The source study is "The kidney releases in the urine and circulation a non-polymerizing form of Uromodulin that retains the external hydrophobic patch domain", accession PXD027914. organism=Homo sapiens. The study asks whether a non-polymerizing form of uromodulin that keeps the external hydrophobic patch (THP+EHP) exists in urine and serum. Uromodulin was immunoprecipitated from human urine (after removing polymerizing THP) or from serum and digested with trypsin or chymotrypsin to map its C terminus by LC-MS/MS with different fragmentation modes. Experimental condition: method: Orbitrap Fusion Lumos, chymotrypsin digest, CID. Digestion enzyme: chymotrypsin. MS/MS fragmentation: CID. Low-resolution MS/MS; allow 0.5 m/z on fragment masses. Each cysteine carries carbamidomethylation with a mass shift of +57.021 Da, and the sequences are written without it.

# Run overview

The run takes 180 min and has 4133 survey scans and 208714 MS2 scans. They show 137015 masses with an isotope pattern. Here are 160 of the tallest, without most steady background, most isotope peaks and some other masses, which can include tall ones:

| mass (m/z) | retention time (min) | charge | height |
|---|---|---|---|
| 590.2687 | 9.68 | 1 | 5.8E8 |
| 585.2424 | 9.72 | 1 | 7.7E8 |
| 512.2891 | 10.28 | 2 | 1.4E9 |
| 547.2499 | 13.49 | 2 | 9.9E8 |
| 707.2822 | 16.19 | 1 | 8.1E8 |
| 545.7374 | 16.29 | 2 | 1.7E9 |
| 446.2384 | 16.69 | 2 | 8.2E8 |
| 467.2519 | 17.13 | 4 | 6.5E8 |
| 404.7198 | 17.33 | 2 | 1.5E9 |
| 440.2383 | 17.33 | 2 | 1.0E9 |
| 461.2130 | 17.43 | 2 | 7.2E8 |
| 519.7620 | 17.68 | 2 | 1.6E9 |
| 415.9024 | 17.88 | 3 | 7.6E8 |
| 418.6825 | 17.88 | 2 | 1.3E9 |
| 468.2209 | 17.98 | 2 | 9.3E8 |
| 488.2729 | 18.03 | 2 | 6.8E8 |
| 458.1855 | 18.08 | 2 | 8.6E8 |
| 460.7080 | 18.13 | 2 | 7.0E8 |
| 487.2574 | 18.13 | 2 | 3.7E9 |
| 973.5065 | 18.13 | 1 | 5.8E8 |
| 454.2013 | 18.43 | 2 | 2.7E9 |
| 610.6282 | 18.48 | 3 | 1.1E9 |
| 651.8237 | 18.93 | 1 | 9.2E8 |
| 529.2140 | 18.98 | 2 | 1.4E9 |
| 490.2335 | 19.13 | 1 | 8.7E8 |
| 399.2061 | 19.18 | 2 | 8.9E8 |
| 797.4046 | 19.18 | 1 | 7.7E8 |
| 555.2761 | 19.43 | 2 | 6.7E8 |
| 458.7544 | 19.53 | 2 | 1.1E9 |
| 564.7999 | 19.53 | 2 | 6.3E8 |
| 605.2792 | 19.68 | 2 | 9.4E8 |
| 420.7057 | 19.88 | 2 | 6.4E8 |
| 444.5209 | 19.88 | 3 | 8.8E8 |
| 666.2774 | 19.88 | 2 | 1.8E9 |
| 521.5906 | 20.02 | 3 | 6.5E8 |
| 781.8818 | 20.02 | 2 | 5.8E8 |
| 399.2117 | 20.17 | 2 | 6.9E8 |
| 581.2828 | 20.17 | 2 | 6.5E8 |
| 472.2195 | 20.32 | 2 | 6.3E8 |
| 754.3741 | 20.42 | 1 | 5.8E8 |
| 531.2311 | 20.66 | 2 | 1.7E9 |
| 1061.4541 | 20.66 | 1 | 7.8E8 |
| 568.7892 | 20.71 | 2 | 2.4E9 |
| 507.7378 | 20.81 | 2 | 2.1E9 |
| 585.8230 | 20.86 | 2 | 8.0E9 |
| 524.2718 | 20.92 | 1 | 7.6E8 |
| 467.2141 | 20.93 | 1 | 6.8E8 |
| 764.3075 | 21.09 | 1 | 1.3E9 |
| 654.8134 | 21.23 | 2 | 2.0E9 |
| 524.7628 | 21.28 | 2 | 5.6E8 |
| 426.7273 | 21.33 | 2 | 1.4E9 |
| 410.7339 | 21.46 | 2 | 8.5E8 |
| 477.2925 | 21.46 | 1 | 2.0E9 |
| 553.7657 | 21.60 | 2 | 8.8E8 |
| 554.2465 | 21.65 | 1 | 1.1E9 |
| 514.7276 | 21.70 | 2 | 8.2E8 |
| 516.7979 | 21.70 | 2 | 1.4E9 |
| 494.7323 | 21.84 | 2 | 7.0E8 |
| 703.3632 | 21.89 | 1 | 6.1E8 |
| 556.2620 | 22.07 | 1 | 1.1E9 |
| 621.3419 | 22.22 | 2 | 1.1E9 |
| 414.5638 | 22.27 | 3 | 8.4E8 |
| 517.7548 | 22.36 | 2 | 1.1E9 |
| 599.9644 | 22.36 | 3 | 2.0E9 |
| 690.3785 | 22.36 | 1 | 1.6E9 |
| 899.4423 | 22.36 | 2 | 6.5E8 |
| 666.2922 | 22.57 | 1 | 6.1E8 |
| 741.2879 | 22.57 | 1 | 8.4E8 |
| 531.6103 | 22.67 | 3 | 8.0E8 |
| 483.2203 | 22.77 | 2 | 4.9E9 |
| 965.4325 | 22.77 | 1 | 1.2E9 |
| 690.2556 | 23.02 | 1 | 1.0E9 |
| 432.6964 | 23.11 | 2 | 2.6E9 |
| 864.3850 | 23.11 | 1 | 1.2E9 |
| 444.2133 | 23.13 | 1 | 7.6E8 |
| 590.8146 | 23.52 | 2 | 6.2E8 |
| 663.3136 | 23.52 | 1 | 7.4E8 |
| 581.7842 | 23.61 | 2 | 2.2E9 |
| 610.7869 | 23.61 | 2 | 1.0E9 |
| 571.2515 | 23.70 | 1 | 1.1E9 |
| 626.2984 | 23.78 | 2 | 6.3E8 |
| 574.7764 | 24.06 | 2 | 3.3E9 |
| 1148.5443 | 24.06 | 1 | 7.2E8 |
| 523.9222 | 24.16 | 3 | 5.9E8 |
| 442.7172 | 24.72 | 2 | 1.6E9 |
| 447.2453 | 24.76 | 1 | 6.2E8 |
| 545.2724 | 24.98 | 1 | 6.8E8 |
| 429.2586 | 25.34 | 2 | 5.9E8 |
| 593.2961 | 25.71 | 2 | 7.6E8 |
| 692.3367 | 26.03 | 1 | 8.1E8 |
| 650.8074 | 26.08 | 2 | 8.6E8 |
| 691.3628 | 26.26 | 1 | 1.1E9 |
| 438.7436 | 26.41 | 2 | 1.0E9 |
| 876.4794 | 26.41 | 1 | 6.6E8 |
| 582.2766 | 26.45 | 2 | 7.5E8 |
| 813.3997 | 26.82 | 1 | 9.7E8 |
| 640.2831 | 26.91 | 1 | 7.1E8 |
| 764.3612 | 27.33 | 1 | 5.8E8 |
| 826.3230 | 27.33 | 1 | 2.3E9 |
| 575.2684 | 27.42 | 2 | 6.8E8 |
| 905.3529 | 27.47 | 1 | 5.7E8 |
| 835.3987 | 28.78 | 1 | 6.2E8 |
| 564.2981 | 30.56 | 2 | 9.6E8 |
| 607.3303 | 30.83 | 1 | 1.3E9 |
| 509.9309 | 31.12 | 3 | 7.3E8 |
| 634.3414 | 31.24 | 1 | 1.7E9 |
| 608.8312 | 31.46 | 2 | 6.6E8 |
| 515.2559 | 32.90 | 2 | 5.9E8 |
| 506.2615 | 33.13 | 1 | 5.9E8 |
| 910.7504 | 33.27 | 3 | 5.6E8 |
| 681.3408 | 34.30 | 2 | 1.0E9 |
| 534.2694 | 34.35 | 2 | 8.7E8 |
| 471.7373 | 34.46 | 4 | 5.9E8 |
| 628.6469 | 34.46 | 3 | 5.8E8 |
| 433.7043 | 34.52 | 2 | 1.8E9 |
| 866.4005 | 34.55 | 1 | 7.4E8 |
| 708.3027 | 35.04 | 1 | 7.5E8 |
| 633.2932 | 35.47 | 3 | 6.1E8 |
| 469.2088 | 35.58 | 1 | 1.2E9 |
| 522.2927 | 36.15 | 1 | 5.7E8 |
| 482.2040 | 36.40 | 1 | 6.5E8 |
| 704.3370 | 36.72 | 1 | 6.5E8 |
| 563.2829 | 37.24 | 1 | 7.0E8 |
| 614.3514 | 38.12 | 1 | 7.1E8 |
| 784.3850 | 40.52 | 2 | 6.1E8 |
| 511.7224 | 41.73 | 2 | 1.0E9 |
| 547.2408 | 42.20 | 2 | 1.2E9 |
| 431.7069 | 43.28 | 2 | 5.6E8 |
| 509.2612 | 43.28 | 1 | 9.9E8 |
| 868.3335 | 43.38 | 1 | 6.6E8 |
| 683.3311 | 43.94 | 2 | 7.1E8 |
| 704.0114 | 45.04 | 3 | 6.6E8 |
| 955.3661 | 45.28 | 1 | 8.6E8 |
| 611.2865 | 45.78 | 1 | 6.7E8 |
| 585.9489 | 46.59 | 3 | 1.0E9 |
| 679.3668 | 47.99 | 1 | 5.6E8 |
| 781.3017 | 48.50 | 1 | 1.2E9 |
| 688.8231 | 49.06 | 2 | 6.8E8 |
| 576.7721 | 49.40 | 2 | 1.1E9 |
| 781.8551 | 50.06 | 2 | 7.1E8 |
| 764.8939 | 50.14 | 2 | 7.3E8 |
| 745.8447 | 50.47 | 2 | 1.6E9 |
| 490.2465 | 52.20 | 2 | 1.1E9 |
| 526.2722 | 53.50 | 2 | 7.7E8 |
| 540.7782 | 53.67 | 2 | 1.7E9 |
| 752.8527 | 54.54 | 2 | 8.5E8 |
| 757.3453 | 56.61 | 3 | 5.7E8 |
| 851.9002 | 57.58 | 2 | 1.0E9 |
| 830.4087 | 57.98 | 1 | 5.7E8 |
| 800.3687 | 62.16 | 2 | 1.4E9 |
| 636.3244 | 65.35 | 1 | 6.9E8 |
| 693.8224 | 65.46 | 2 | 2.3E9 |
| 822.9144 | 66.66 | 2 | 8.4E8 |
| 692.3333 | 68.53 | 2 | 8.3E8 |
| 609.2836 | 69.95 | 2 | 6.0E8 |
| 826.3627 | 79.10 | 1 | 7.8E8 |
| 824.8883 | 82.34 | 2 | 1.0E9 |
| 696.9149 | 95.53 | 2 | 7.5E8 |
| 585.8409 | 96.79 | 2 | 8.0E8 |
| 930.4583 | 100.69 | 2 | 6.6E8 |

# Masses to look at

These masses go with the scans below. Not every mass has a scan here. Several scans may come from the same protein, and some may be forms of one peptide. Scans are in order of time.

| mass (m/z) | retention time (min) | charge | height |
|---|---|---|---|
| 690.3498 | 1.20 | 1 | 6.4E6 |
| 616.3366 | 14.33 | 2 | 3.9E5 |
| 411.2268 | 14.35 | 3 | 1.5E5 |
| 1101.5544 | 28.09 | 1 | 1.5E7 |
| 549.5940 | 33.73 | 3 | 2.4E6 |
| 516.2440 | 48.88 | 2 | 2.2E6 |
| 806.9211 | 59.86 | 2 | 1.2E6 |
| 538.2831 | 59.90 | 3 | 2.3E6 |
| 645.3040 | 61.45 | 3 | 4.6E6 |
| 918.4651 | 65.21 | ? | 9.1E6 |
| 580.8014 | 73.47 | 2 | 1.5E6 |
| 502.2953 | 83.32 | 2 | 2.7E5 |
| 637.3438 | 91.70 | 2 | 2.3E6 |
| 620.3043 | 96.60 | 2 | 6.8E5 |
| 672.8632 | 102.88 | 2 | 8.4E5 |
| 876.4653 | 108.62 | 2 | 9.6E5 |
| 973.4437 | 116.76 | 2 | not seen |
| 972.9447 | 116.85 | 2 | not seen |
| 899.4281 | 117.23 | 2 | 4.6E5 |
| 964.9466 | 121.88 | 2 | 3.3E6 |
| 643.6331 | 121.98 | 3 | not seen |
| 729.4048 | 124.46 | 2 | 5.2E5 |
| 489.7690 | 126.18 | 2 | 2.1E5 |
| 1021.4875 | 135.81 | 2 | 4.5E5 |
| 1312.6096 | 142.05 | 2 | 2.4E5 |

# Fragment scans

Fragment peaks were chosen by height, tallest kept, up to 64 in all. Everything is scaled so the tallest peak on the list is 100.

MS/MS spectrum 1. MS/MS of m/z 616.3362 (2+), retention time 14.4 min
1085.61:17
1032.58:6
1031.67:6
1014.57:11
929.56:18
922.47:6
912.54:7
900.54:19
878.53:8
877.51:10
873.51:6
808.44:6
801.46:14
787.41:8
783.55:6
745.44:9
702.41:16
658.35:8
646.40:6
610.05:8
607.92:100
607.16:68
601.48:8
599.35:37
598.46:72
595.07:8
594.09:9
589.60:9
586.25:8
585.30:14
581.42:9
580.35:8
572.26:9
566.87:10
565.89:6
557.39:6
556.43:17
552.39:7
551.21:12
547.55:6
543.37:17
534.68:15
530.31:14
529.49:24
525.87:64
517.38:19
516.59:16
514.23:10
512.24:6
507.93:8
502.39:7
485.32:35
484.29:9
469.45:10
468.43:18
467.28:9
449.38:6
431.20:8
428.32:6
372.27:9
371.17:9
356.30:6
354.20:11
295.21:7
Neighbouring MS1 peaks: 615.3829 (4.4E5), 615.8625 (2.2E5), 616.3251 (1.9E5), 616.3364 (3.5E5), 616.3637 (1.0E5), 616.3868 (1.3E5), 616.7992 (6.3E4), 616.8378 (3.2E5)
Best match: SSKQVKEINAQ (0.99)
Peaks accounted for: 702.41 = y6; 801.46 = y7; 929.56 = y8; 529.49 = y9^2; 431.20 = b4; 658.35 = b6; 787.41 = b7; 900.54 = b8; 1014.57 = b9; 1085.61 = b10; 428.32 = y4-NH3; 783.55 = y7-H2O; 912.54 = y8-NH3; 512.24 = b5-H2O; 502.39 = a5; 607.16 = prec-H2O^2

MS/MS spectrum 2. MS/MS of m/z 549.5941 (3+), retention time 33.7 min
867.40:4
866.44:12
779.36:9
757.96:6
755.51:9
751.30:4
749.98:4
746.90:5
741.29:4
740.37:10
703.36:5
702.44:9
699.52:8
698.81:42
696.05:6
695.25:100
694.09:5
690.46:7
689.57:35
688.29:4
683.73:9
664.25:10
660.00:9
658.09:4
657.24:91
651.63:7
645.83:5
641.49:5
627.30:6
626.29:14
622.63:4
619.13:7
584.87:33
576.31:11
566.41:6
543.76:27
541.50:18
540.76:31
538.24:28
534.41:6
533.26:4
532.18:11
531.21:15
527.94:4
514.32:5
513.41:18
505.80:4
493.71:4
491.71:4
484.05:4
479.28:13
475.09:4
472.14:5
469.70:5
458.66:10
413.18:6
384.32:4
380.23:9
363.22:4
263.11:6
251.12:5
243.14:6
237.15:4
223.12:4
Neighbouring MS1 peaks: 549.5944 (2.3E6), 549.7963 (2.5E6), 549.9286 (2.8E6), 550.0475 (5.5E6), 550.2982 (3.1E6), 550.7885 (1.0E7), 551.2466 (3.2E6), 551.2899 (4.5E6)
Best match: HIDFLNQDNAVSHH (0.99)
Peaks accounted for: 380.23 = y3; 479.28 = y4; 664.25 = y6; 779.36 = y7; 641.49 = y11^2; 698.81 = y12^2; 755.51 = y13^2; 251.12 = b2; 513.41 = b4; 626.29 = b5; 740.37 = b6; 584.87 = b10^2; 223.12 = a2; 543.76 = prec-H2O^3; 514.32 = b4 isotope; 627.30 = b5 isotope; 741.29 = b6 isotope

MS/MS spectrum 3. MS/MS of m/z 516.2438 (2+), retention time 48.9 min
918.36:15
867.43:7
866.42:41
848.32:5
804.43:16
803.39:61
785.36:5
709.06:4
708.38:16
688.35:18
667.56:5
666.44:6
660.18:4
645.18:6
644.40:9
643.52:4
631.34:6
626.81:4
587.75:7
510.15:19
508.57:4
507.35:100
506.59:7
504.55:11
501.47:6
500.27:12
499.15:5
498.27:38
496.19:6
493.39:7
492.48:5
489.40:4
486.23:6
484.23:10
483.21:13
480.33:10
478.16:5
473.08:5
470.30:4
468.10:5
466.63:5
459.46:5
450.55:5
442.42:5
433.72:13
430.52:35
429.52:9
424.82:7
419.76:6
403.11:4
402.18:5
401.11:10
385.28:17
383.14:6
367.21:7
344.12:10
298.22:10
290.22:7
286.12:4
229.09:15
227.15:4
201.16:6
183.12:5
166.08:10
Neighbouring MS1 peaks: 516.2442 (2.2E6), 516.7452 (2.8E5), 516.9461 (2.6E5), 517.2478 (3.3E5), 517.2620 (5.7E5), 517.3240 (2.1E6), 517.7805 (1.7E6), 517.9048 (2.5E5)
Best match: LDDGLGHGTF (0.99)
Peaks accounted for: 166.08 = y1; 631.34 = y6; 688.35 = y7; 803.39 = y8; 918.36 = y9; 229.09 = b2; 344.12 = b3; 401.11 = b4; 708.38 = b7; 866.42 = b9; 433.72 = b9^2; 500.27 = y5-H2O; 785.36 = y8-H2O; 383.14 = b4-H2O; 496.19 = b5-H2O; 848.32 = b9-H2O; 201.16 = a2; 486.23 = a5; 507.35 = prec-H2O^2; 804.43 = y8 isotope; 867.43 = b9 isotope

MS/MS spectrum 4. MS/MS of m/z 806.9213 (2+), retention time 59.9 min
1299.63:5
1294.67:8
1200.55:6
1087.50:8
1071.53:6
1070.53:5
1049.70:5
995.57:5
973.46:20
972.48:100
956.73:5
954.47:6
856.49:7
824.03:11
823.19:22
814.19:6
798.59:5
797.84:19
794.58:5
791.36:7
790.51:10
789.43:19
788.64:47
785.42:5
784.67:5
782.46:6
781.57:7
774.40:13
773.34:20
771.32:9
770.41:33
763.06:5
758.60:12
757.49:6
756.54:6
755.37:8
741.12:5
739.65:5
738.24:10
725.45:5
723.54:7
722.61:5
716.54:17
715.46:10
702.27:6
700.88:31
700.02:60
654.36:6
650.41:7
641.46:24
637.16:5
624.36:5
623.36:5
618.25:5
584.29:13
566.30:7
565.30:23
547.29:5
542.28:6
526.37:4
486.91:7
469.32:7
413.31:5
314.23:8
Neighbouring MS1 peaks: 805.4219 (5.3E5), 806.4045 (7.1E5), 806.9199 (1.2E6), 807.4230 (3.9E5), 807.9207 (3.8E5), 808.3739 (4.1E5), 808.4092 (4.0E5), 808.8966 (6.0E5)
Best match: TLVVLDPRTPSDHY (0.99)
Peaks accounted for: 618.25 = y5; 972.48 = y8; 486.91 = y8^2; 1087.50 = y9; 1200.55 = y10; 1299.63 = y11; 650.41 = y11^2; 700.02 = y12^2; 314.23 = b3; 413.31 = b4; 526.37 = b5; 641.46 = b6; 995.57 = b9; 1294.67 = b12; 716.54 = b13^2; 702.27 = y6-NH3; 954.47 = y8-H2O; 1070.53 = y9-NH3; 623.36 = b6-H2O; 797.84 = prec-H2O^2; 973.46 = y8 isotope

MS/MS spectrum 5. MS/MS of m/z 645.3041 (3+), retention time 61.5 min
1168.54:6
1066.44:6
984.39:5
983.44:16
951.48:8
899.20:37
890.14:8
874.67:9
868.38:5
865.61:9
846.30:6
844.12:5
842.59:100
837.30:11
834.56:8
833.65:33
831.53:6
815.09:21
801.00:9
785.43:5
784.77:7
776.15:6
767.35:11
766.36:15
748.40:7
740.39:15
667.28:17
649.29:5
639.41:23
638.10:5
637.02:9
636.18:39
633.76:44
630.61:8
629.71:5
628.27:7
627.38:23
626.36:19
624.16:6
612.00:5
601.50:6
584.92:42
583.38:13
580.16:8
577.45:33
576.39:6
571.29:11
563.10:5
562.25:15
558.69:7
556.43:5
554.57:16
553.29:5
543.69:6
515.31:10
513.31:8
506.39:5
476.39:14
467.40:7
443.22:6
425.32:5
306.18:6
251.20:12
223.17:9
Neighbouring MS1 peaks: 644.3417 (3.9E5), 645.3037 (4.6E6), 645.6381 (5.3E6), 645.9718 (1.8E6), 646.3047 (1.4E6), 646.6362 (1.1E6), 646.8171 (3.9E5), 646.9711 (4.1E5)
Compared with scan 2, this peptide measures about 287.13 Da heavier. The peaks in common include that scan's b2, b4, b5, b6 and b10^2. Shifted by that mass, divided by the ion's charge: scan 2's y3 to 667.28 (y5 here), y4 to 766.36 (y6 here), y6 to 951.48 (y8 here), y7 to 1066.44 (y9 here), y11^2 to 784.77 (y13^2 here).
Best match: HIDFLNQDNAVSHHTW (0.99)
Peaks accounted for: 306.18 = y2; 443.22 = y3; 580.16 = y4; 667.28 = y5; 766.36 = y6; 837.30 = y7; 951.48 = y8; 476.39 = y8^2; 1066.44 = y9; 784.77 = y13^2; 842.59 = y14^2; 899.20 = y15^2; 251.20 = b2; 513.31 = b4; 626.36 = b5; 740.39 = b6; 868.38 = b7; 983.44 = b8; 1168.54 = b10; 584.92 = b10^2; 815.09 = b14^2; 865.61 = b15^2; 577.45 = b15^3; 649.29 = y5-H2O; 748.40 = y6-H2O; 223.17 = a2; 562.25 = y4-H2O or y14^3; 639.41 = prec-H2O^3; 984.39 = b8 isotope

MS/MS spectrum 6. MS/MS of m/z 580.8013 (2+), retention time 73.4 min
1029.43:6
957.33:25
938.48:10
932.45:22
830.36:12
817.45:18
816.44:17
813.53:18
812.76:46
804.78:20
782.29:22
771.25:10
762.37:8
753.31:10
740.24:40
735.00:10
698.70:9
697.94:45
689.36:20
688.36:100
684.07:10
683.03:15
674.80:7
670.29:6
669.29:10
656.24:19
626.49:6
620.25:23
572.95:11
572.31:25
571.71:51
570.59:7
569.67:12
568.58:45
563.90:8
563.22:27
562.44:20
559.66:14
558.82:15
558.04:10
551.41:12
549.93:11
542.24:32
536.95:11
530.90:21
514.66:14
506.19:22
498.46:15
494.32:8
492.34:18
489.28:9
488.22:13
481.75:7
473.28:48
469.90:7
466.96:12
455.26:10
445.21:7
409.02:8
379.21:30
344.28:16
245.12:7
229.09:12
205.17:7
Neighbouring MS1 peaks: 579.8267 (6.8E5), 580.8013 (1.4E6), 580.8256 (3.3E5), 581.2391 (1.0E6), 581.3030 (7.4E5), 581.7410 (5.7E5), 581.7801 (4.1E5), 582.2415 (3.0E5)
Best match: LDDEPVIRGF (0.99)
Peaks accounted for: 379.21 = y3; 492.34 = y4; 688.36 = y6; 817.45 = y7; 932.45 = y8; 466.96 = y8^2; 229.09 = b2; 344.28 = b3; 473.28 = b4; 669.29 = b6; 782.29 = b7; 938.48 = b8; 469.90 = b8^2; 205.17 = y2-H2O; 1029.43 = y9-H2O; 455.26 = b4-H2O; 445.21 = a4; 571.71 = prec-H2O^2; 689.36 = y6 isotope

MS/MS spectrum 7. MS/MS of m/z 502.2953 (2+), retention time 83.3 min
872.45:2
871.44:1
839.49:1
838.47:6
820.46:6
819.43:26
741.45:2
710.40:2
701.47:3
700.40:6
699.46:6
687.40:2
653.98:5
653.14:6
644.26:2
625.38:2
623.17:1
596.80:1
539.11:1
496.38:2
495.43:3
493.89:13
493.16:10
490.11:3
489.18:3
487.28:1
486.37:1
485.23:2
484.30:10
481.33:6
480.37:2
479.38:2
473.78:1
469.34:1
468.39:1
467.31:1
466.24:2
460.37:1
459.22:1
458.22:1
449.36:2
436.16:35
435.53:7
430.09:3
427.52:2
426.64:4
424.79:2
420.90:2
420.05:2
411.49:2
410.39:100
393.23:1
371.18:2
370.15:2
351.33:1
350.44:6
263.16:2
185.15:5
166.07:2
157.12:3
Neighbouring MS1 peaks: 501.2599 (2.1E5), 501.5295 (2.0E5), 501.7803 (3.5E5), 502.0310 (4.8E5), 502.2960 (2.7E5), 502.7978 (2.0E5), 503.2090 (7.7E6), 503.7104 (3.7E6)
Best match: AIPLTDVKF (0.98)
Peaks accounted for: 819.43 = y7; 410.39 = y7^2; 185.15 = b2; 710.40 = b7; 838.47 = b8; 157.12 = a2; 493.16 = prec-H2O^2; 839.49 = b8 isotope

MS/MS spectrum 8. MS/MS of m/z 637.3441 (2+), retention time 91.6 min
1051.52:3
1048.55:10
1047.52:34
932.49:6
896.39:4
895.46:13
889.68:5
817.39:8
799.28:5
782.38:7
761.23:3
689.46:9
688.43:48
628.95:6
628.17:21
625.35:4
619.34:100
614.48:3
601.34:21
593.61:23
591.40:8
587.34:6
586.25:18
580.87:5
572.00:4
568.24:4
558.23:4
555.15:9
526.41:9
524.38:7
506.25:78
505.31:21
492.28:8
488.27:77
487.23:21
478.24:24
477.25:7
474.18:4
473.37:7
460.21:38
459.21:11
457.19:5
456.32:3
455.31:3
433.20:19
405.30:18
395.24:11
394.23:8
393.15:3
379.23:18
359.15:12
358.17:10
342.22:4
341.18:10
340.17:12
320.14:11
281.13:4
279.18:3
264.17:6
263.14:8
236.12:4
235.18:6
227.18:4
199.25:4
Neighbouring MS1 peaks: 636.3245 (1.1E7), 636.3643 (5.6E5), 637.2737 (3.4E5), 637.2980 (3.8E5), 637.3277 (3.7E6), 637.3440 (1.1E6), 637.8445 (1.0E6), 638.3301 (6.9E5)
Against scan 6, the neutral mass is about 113.09 Da heavier. The peaks in common include scan 6's y3, y4, y6, y7 and y8. Shifted by that mass: that scan's b2 to 342.22 (b3 here), b3 to 457.19 (b4 here), b4 to 586.25 (b5 here), b6 to 782.38 (b7 here), b7 to 895.46 (b8 here).
Best match: ILDDEPVIRGF (0.99)
Peaks accounted for: 379.23 = y3; 492.28 = y4; 591.40 = y5; 688.43 = y6; 817.39 = y7; 932.49 = y8; 1047.52 = y9; 524.38 = y9^2; 580.87 = y10^2; 227.18 = b2; 342.22 = b3; 457.19 = b4; 586.25 = b5; 782.38 = b7; 895.46 = b8; 1051.52 = b9; 526.41 = b9^2; 568.24 = b5-H2O; 199.25 = a2; 628.17 = prec-H2O^2; 587.34 = b5 isotope; 689.46 = y6 isotope; 896.39 = b8 isotope; 1048.55 = y9 isotope

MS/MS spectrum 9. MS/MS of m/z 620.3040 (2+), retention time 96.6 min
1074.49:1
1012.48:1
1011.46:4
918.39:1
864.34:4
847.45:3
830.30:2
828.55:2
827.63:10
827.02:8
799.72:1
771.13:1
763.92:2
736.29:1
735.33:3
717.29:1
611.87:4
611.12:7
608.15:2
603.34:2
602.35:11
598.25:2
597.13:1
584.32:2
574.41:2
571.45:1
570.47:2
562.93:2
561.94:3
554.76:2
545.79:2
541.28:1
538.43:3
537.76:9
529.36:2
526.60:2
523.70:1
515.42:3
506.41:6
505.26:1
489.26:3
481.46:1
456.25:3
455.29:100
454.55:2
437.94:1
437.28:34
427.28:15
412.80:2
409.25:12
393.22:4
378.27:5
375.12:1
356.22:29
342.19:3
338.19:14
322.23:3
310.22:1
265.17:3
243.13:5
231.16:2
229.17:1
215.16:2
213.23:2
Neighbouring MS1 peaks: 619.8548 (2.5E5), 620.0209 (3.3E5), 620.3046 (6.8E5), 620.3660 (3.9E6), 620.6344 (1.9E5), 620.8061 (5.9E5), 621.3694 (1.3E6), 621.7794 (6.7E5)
Best match: IDFEDNIARF (0.99)
Peaks accounted for: 322.23 = y2; 393.22 = y3; 735.33 = y6; 864.34 = y7; 1011.46 = y8; 537.76 = b9^2; 489.26 = y4-NH3; 554.76 = y9-H2O^2; 602.35 = y5-H2O or b5-H2O; 736.29 = y6 isotope; 1012.48 = y8 isotope

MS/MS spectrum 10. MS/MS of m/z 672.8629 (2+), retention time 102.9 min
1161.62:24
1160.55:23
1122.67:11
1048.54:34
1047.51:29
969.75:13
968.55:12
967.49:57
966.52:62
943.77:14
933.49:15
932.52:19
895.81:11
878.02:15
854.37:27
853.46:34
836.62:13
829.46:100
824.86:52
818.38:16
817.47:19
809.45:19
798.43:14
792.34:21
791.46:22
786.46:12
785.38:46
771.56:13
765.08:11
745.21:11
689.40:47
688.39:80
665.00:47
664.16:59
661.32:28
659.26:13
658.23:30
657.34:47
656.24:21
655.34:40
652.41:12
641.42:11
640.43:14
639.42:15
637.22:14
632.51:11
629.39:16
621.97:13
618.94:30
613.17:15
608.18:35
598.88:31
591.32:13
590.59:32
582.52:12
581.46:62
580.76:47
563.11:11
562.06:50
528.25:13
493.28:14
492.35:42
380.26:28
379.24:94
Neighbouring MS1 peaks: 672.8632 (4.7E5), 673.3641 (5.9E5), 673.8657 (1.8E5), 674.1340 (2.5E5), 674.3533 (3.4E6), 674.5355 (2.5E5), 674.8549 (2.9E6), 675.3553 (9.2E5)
Relative to scan 8, this peptide measures about 71.04 Da heavier. The peaks in common include that scan's y3, y4, y5, y6, y7, y8, y9 and y10^2. Shifted by that mass: that scan's b4 to 528.25 (b5 here), b5 to 657.34 (b6 here), b7 to 853.46 (b8 here), b8 to 966.52 (b9 here), b9 to 1122.67 (b10 here).
Best match: AILDDEPVIRGF (0.99)
Peaks accounted for: 379.24 = y3; 492.35 = y4; 591.32 = y5; 688.39 = y6; 817.47 = y7; 932.52 = y8; 1047.51 = y9; 1160.55 = y10; 580.76 = y10^2; 528.25 = b5; 657.34 = b6; 853.46 = b8; 966.52 = b9; 1122.67 = b10; 562.06 = b10^2; 590.59 = b11^2; 639.42 = b6-H2O; 1161.62 = b11-H2O; 664.16 = prec-H2O^2; 380.26 = y3 isotope; 493.28 = y4 isotope; 689.40 = y6 isotope

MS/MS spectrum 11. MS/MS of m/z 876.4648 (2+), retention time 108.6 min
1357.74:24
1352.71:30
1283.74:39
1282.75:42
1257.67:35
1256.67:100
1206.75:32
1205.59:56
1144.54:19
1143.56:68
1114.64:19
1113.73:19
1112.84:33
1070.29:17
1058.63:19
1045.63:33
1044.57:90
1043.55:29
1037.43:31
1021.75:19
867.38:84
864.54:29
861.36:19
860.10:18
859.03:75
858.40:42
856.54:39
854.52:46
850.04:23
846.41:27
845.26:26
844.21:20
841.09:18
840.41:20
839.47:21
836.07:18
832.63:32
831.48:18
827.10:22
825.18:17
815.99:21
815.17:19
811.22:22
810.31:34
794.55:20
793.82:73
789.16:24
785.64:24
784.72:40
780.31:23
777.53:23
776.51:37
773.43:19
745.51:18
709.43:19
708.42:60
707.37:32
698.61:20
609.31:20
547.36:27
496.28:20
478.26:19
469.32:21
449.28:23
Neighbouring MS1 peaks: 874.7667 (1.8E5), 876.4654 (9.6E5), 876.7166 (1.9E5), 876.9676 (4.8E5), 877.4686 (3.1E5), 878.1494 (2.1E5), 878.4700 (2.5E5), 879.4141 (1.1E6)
Best match: SIAKFPEDGVVITQTF (0.99)
Peaks accounted for: 496.28 = y4; 609.31 = y5; 708.42 = y6; 864.54 = y8; 1205.59 = y11; 1352.71 = y12; 776.51 = y14^2; 547.36 = b5; 773.43 = b7; 1044.57 = b10; 1143.56 = b11; 1256.67 = b12; 1357.74 = b13; 478.26 = y4-H2O; 745.51 = a7; 867.38 = prec-H2O^2; 709.43 = y6 isotope; 1045.63 = b10 isotope; 1144.54 = b11 isotope; 1206.75 = y11 isotope; 1257.67 = b12 isotope

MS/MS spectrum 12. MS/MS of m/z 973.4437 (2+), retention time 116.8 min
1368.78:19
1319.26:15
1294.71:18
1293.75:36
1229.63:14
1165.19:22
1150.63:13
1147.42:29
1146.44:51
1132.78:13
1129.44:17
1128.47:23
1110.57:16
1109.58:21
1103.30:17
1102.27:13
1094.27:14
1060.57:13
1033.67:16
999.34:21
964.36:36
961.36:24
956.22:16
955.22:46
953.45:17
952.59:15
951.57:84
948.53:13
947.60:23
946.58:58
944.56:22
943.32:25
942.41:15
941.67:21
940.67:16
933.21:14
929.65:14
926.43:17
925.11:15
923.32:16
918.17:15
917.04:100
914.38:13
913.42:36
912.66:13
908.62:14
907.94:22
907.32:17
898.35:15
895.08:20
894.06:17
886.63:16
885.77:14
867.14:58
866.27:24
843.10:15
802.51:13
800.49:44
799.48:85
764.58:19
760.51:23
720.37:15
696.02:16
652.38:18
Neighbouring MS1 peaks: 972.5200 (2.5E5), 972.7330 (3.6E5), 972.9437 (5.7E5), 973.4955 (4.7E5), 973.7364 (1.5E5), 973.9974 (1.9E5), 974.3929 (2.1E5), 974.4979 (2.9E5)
Best match: M[+15.9949]VDSEEEYFPEEIAKL with an M+1 precursor (0.90)
Peaks accounted for: 799.48 = y7; 946.58 = y8; 1109.58 = y9; 999.34 = b8; 1146.44 = b9; 1128.47 = b9-H2O; 964.36 = prec-H2O^2; 800.49 = y7 isotope; 947.60 = y8 isotope; 1110.57 = y9 isotope; 1129.44 = b9-H2O isotope; 1147.42 = b9 isotope

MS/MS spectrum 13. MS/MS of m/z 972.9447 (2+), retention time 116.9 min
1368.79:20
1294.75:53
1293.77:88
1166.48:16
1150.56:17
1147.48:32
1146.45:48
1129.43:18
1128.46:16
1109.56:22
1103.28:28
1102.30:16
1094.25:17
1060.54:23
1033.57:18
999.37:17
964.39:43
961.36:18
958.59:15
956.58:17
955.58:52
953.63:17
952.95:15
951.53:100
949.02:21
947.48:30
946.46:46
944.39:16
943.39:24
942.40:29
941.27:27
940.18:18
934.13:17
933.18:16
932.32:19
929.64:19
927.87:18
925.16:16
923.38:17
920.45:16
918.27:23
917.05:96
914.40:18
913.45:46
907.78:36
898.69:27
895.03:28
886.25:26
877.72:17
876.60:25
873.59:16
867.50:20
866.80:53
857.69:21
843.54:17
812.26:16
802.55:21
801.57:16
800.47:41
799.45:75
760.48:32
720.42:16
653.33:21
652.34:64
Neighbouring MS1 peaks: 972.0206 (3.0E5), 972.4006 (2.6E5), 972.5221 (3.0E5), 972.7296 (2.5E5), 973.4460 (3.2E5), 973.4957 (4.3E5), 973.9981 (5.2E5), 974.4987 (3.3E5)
Best match: M[+15.9949]VDSEEEYFPEEIAKL (0.90)
Peaks accounted for: 799.45 = y7; 946.46 = y8; 1109.56 = y9; 999.37 = b8; 1146.45 = b9; 1128.46 = b9-H2O; 800.47 = y7 isotope; 947.48 = y8 isotope; 1147.48 = b9 isotope

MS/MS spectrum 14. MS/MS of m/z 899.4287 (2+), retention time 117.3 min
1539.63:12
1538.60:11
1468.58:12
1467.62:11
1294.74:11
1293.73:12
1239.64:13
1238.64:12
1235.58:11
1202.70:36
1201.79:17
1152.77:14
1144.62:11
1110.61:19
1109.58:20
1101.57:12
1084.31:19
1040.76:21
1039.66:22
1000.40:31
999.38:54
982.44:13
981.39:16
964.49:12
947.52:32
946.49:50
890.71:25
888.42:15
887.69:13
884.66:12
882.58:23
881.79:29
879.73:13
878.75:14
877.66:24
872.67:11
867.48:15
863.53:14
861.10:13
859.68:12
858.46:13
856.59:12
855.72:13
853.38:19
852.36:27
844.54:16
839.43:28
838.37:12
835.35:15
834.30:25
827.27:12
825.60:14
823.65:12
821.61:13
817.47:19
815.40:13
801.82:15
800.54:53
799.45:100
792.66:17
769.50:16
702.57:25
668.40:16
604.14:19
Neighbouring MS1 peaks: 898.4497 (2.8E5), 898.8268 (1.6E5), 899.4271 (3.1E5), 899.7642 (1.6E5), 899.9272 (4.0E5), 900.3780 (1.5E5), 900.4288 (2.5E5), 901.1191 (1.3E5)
Relative to scan 13, this peptide measures about 147.03 Da lighter. Recurring here: scan 13's y7, y8 and y9. Shifted by that mass: that scan's b8 to 852.36 (b7 here), b9 to 999.38 (b8 here).
Best match: VDSEEEYFPEEIAKL (0.99)
Peaks accounted for: 799.45 = y7; 946.49 = y8; 1109.58 = y9; 1238.64 = y10; 852.36 = b7; 999.38 = b8; 1467.62 = b12; 1538.60 = b13; 834.30 = b7-H2O; 981.39 = b8-H2O; 890.71 = prec-H2O^2; 800.54 = y7 isotope; 835.35 = b7-H2O isotope; 853.38 = b7 isotope; 947.52 = y8 isotope; 1000.40 = b8 isotope; 1468.58 = b12 isotope; 1539.63 = b13 isotope

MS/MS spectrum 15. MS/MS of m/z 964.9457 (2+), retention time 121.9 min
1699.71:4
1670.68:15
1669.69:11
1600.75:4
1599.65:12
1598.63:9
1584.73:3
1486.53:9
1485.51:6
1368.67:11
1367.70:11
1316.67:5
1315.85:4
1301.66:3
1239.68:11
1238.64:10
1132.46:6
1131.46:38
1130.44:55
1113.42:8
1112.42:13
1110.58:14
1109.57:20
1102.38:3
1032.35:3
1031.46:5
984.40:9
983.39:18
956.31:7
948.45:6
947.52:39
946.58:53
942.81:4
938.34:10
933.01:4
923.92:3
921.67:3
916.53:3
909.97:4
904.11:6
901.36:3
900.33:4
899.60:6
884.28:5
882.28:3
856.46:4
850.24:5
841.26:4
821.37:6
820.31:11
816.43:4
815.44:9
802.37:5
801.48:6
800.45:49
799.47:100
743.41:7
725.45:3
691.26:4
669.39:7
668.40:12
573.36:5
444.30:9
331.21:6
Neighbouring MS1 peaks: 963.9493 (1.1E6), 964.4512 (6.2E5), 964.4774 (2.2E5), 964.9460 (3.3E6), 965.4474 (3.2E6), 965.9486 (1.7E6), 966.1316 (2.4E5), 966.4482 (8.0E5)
Against scan 13, the neutral mass is about 16.00 Da lighter. The peaks in common include that scan's y7, y8 and y9. Moved by the same mass: scan 13's b8 to 983.39, b9 to 1130.44.
Best match: MVDSEEEYFPEEIAKL (0.99)
Peaks accounted for: 331.21 = y3; 444.30 = y4; 573.36 = y5; 799.47 = y7; 946.58 = y8; 1109.57 = y9; 1238.64 = y10; 1367.70 = y11; 691.26 = b6; 820.31 = b7; 983.39 = b8; 1130.44 = b9; 1485.51 = b12; 1598.63 = b13; 1669.69 = b14; 1112.42 = b9-H2O; 1102.38 = a9; 800.45 = y7 isotope; 821.37 = b7 isotope; 947.52 = y8 isotope; 984.40 = b8 isotope; 1110.58 = y9 isotope; 1113.42 = b9-H2O isotope; 1131.46 = b9 isotope; 1368.67 = y11 isotope

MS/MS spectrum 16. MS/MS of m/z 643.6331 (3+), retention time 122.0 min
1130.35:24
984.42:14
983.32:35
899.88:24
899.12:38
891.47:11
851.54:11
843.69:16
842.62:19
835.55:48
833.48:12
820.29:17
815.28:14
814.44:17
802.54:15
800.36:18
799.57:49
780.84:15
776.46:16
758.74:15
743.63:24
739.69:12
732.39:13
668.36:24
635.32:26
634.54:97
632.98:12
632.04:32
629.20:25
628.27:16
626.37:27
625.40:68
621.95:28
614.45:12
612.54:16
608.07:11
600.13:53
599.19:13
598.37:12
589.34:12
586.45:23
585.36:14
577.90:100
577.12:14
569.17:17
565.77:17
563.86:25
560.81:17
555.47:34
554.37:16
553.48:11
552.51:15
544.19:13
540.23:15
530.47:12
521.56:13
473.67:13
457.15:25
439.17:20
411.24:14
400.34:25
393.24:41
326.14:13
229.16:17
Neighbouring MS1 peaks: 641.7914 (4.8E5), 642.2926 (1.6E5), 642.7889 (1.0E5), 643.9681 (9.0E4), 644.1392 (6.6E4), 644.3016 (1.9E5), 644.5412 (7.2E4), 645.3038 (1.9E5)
The same neutral mass as scan 15, in a different charge state and at about the same time. Shared peaks include scan 15's b7, b8, b9 and y7.
Best match: MVDSEEEYFPEEIAKL (0.90)
Peaks accounted for: 799.57 = y7; 400.34 = y7^2; 473.67 = y8^2; 555.47 = y9^2; 820.29 = b7; 983.32 = b8; 1130.35 = b9; 565.77 = b9^2; 614.45 = b10^2; 743.63 = b12^2; 835.55 = b14^2; 544.19 = b5-H2O; 899.12 = b15^2 or y15^2; 984.42 = b8 isotope

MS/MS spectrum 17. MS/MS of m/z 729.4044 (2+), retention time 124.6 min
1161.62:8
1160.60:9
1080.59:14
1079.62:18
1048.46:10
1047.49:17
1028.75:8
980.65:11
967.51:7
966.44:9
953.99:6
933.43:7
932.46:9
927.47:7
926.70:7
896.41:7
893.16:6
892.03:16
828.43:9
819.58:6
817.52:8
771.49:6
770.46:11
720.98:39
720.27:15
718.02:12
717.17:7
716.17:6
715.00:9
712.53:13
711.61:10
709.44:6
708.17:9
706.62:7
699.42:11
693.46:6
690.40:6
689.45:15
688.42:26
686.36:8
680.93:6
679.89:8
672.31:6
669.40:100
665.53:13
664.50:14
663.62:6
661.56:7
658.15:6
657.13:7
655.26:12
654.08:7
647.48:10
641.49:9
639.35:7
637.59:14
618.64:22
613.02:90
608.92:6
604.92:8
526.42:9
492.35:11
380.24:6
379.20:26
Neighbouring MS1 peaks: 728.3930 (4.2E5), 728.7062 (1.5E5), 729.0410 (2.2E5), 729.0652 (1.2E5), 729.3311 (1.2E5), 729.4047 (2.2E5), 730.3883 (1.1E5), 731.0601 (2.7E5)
Relative to scan 10, this peptide measures about 113.08 Da heavier. Shared peaks include scan 10's y3, y4, y6, y7, y8, y9 and y10. Shifted by that mass, divided by the ion's charge: scan 10's b5 to 641.49 (b6 here), b6 to 770.46 (b7 here), b8 to 966.44 (b9 here), b9 to 1079.62 (b10 here), y10^2 to 637.59 (y11^2 here).
Best match: LAILDDEPVIRGF (0.99)
Peaks accounted for: 379.20 = y3; 492.35 = y4; 688.42 = y6; 817.52 = y7; 932.46 = y8; 1047.49 = y9; 1160.60 = y10; 637.59 = y11^2; 526.42 = b5; 641.49 = b6; 770.46 = b7; 966.44 = b9; 1079.62 = b10; 720.27 = prec-H2O^2; 380.24 = y3 isotope; 689.45 = y6 isotope; 771.49 = b7 isotope; 933.43 = y8 isotope; 1048.46 = y9 isotope; 1080.59 = b10 isotope; 1161.62 = y10 isotope

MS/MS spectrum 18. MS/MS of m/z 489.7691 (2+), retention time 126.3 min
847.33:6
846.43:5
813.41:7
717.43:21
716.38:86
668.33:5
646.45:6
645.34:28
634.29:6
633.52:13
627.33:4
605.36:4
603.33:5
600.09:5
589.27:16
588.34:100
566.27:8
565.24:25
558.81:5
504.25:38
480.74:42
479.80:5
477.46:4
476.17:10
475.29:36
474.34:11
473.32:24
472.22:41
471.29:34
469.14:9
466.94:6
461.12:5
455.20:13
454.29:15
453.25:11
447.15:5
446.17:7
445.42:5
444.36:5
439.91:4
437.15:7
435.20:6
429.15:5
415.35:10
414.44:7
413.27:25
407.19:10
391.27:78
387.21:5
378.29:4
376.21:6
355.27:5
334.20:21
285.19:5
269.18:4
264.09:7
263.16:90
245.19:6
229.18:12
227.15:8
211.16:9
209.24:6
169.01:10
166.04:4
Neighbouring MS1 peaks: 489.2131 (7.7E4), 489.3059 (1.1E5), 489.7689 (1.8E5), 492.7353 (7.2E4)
Best match: FVEVLGAPF (0.99)
Peaks accounted for: 166.04 = y1; 263.16 = y2; 334.20 = y3; 391.27 = y4; 504.25 = y5; 603.33 = y6; 376.21 = b3; 475.29 = b4; 588.34 = b5; 645.34 = b6; 716.38 = b7; 245.19 = y2-H2O; 229.18 = b2-H2O; 627.33 = b6-H2O; 480.74 = prec-H2O^2; 476.17 = b4 isotope; 589.27 = b5 isotope; 646.45 = b6 isotope; 717.43 = b7 isotope

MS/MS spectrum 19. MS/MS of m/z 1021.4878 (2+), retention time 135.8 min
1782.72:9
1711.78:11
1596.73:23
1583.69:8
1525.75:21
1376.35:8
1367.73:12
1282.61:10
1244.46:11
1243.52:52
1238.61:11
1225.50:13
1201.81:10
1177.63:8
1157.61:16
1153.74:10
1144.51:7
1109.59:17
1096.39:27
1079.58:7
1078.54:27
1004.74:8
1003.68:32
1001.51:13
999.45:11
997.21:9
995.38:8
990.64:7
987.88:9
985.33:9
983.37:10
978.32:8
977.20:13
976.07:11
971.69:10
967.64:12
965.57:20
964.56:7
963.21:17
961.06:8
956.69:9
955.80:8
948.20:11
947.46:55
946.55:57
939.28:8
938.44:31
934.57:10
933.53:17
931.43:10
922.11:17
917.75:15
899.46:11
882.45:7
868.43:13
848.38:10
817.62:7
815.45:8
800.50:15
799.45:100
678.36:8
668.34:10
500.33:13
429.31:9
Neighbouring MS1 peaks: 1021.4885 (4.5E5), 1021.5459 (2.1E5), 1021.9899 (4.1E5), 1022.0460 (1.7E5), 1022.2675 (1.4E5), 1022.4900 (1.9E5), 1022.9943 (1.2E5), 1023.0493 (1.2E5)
Compared with scan 16, this peptide measures about 113.08 Da heavier. The peaks in common include that scan's y7. Moved by the same mass: that scan's b7 to 933.53 (b8 here), b8 to 1096.39 (b9 here), b9 to 1243.52 (b10 here).
Best match: LMVDSEEEYFPEEIAKL (0.99)
Peaks accounted for: 799.45 = y7; 946.55 = y8; 1109.59 = y9; 1238.61 = y10; 1367.73 = y11; 1583.69 = y13; 899.46 = y15^2; 933.53 = b8; 1096.39 = b9; 1243.52 = b10; 1711.78 = b14; 1782.72 = b15; 1225.50 = b10-H2O; 800.50 = y7 isotope; 934.57 = b8 isotope; 1244.46 = b10 isotope

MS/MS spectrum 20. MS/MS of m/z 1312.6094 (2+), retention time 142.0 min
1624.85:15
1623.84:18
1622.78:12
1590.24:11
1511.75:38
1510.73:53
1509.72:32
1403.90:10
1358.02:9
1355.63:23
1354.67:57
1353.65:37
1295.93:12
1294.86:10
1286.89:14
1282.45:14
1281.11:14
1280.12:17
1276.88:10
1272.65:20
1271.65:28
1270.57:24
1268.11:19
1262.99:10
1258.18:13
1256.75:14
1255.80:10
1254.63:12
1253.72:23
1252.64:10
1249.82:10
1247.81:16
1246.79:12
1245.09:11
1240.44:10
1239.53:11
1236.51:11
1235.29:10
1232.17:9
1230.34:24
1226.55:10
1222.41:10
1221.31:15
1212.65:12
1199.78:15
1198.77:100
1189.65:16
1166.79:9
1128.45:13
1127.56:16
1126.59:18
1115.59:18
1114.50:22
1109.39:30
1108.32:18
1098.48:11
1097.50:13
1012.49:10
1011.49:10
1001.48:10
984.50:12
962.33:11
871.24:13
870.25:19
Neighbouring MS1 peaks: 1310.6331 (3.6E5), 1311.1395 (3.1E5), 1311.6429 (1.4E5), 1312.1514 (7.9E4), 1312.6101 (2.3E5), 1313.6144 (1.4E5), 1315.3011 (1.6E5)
Best match: NNPADQM[+15.9949]DVIGVGGIDFEDNIARF with an M+1 precursor (0.65) or NNPADQM[+15.9949]DVIGVGGIDFEDN[+0.9840]IARF (0.20) or anything else (0.15)
Either deamidation, or the instrument picked a heavier isotope.
Peaks accounted for (best match): 1011.49 = y8; 1126.59 = y9; 1239.53 = y10; 1353.65 = y12; 1509.72 = y14; 1622.78 = y15; 1001.48 = b9; 1114.50 = b10; 1270.57 = b12; 1097.50 = b10-NH3; 1252.64 = b12-H2O; 1098.48 = b10-NH3 isotope; 1115.59 = b10 isotope; 1240.44 = y10 isotope

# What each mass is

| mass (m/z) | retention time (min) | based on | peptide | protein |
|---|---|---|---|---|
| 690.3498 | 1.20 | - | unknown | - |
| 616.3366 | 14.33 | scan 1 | SSKQVKEINAQ | TGM4 |
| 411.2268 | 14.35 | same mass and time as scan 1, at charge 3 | SSKQVKEINAQ | TGM4 |
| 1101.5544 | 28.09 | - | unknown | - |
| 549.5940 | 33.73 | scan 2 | HIDFLNQDNAVSHH | TGM4 |
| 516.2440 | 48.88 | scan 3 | LDDGLGHGTF | MBTPS1 |
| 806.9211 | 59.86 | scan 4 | TLVVLDPRTPSDHY | TGM4 |
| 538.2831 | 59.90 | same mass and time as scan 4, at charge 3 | TLVVLDPRTPSDHY | TGM4 |
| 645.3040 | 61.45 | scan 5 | HIDFLNQDNAVSHHTW | TGM4 |
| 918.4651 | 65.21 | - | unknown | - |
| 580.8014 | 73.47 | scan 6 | LDDEPVIRGF | TGM4 |
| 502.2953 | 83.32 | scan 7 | AIPLTDVKF | TGM4 |
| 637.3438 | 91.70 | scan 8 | ILDDEPVIRGF | TGM4 |
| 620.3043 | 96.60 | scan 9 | IDFEDNIARF | MBTPS1 |
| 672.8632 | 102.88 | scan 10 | AILDDEPVIRGF | TGM4 |
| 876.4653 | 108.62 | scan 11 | SIAKFPEDGVVITQTF | MBTPS1 |
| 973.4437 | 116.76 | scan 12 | M[+15.9949]VDSEEEYFPEEIAKL with an M+1 precursor | MBTPS1 |
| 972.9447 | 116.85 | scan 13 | M[+15.9949]VDSEEEYFPEEIAKL | MBTPS1 |
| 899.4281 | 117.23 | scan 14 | VDSEEEYFPEEIAKL | MBTPS1 |
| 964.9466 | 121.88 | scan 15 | MVDSEEEYFPEEIAKL | MBTPS1 |
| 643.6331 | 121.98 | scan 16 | MVDSEEEYFPEEIAKL | MBTPS1 |
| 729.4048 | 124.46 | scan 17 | LAILDDEPVIRGF | TGM4 |
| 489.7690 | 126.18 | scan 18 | FVEVLGAPF | MBTPS1 |
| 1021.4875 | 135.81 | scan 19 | LMVDSEEEYFPEEIAKL | MBTPS1 |
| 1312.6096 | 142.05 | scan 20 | NNPADQM[+15.9949]DVIGVGGIDFEDNIARF with an M+1 precursor (uncertain) | MBTPS1 |

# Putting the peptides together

- Scans 1, 2, 4, 5, 6, 7, 8, 10 and 17: 9 peptides of Protein-glutamine gamma-glutamyltransferase 4 (TGM4, P49221). These scans cover residues 12-27, 74-87, 552-564, 614-622 and 667-677 of its 684 residues.
- Scans 3, 9, 11, 12, 13, 14, 15, 16, 18, 19 and 20: 8 peptides of Membrane-bound transcription factor site-1 protease (MBTPS1, Q14703). These scans cover residues 243-252, 347-370, 674-682, 694-710 and 792-807 of its 1052 residues.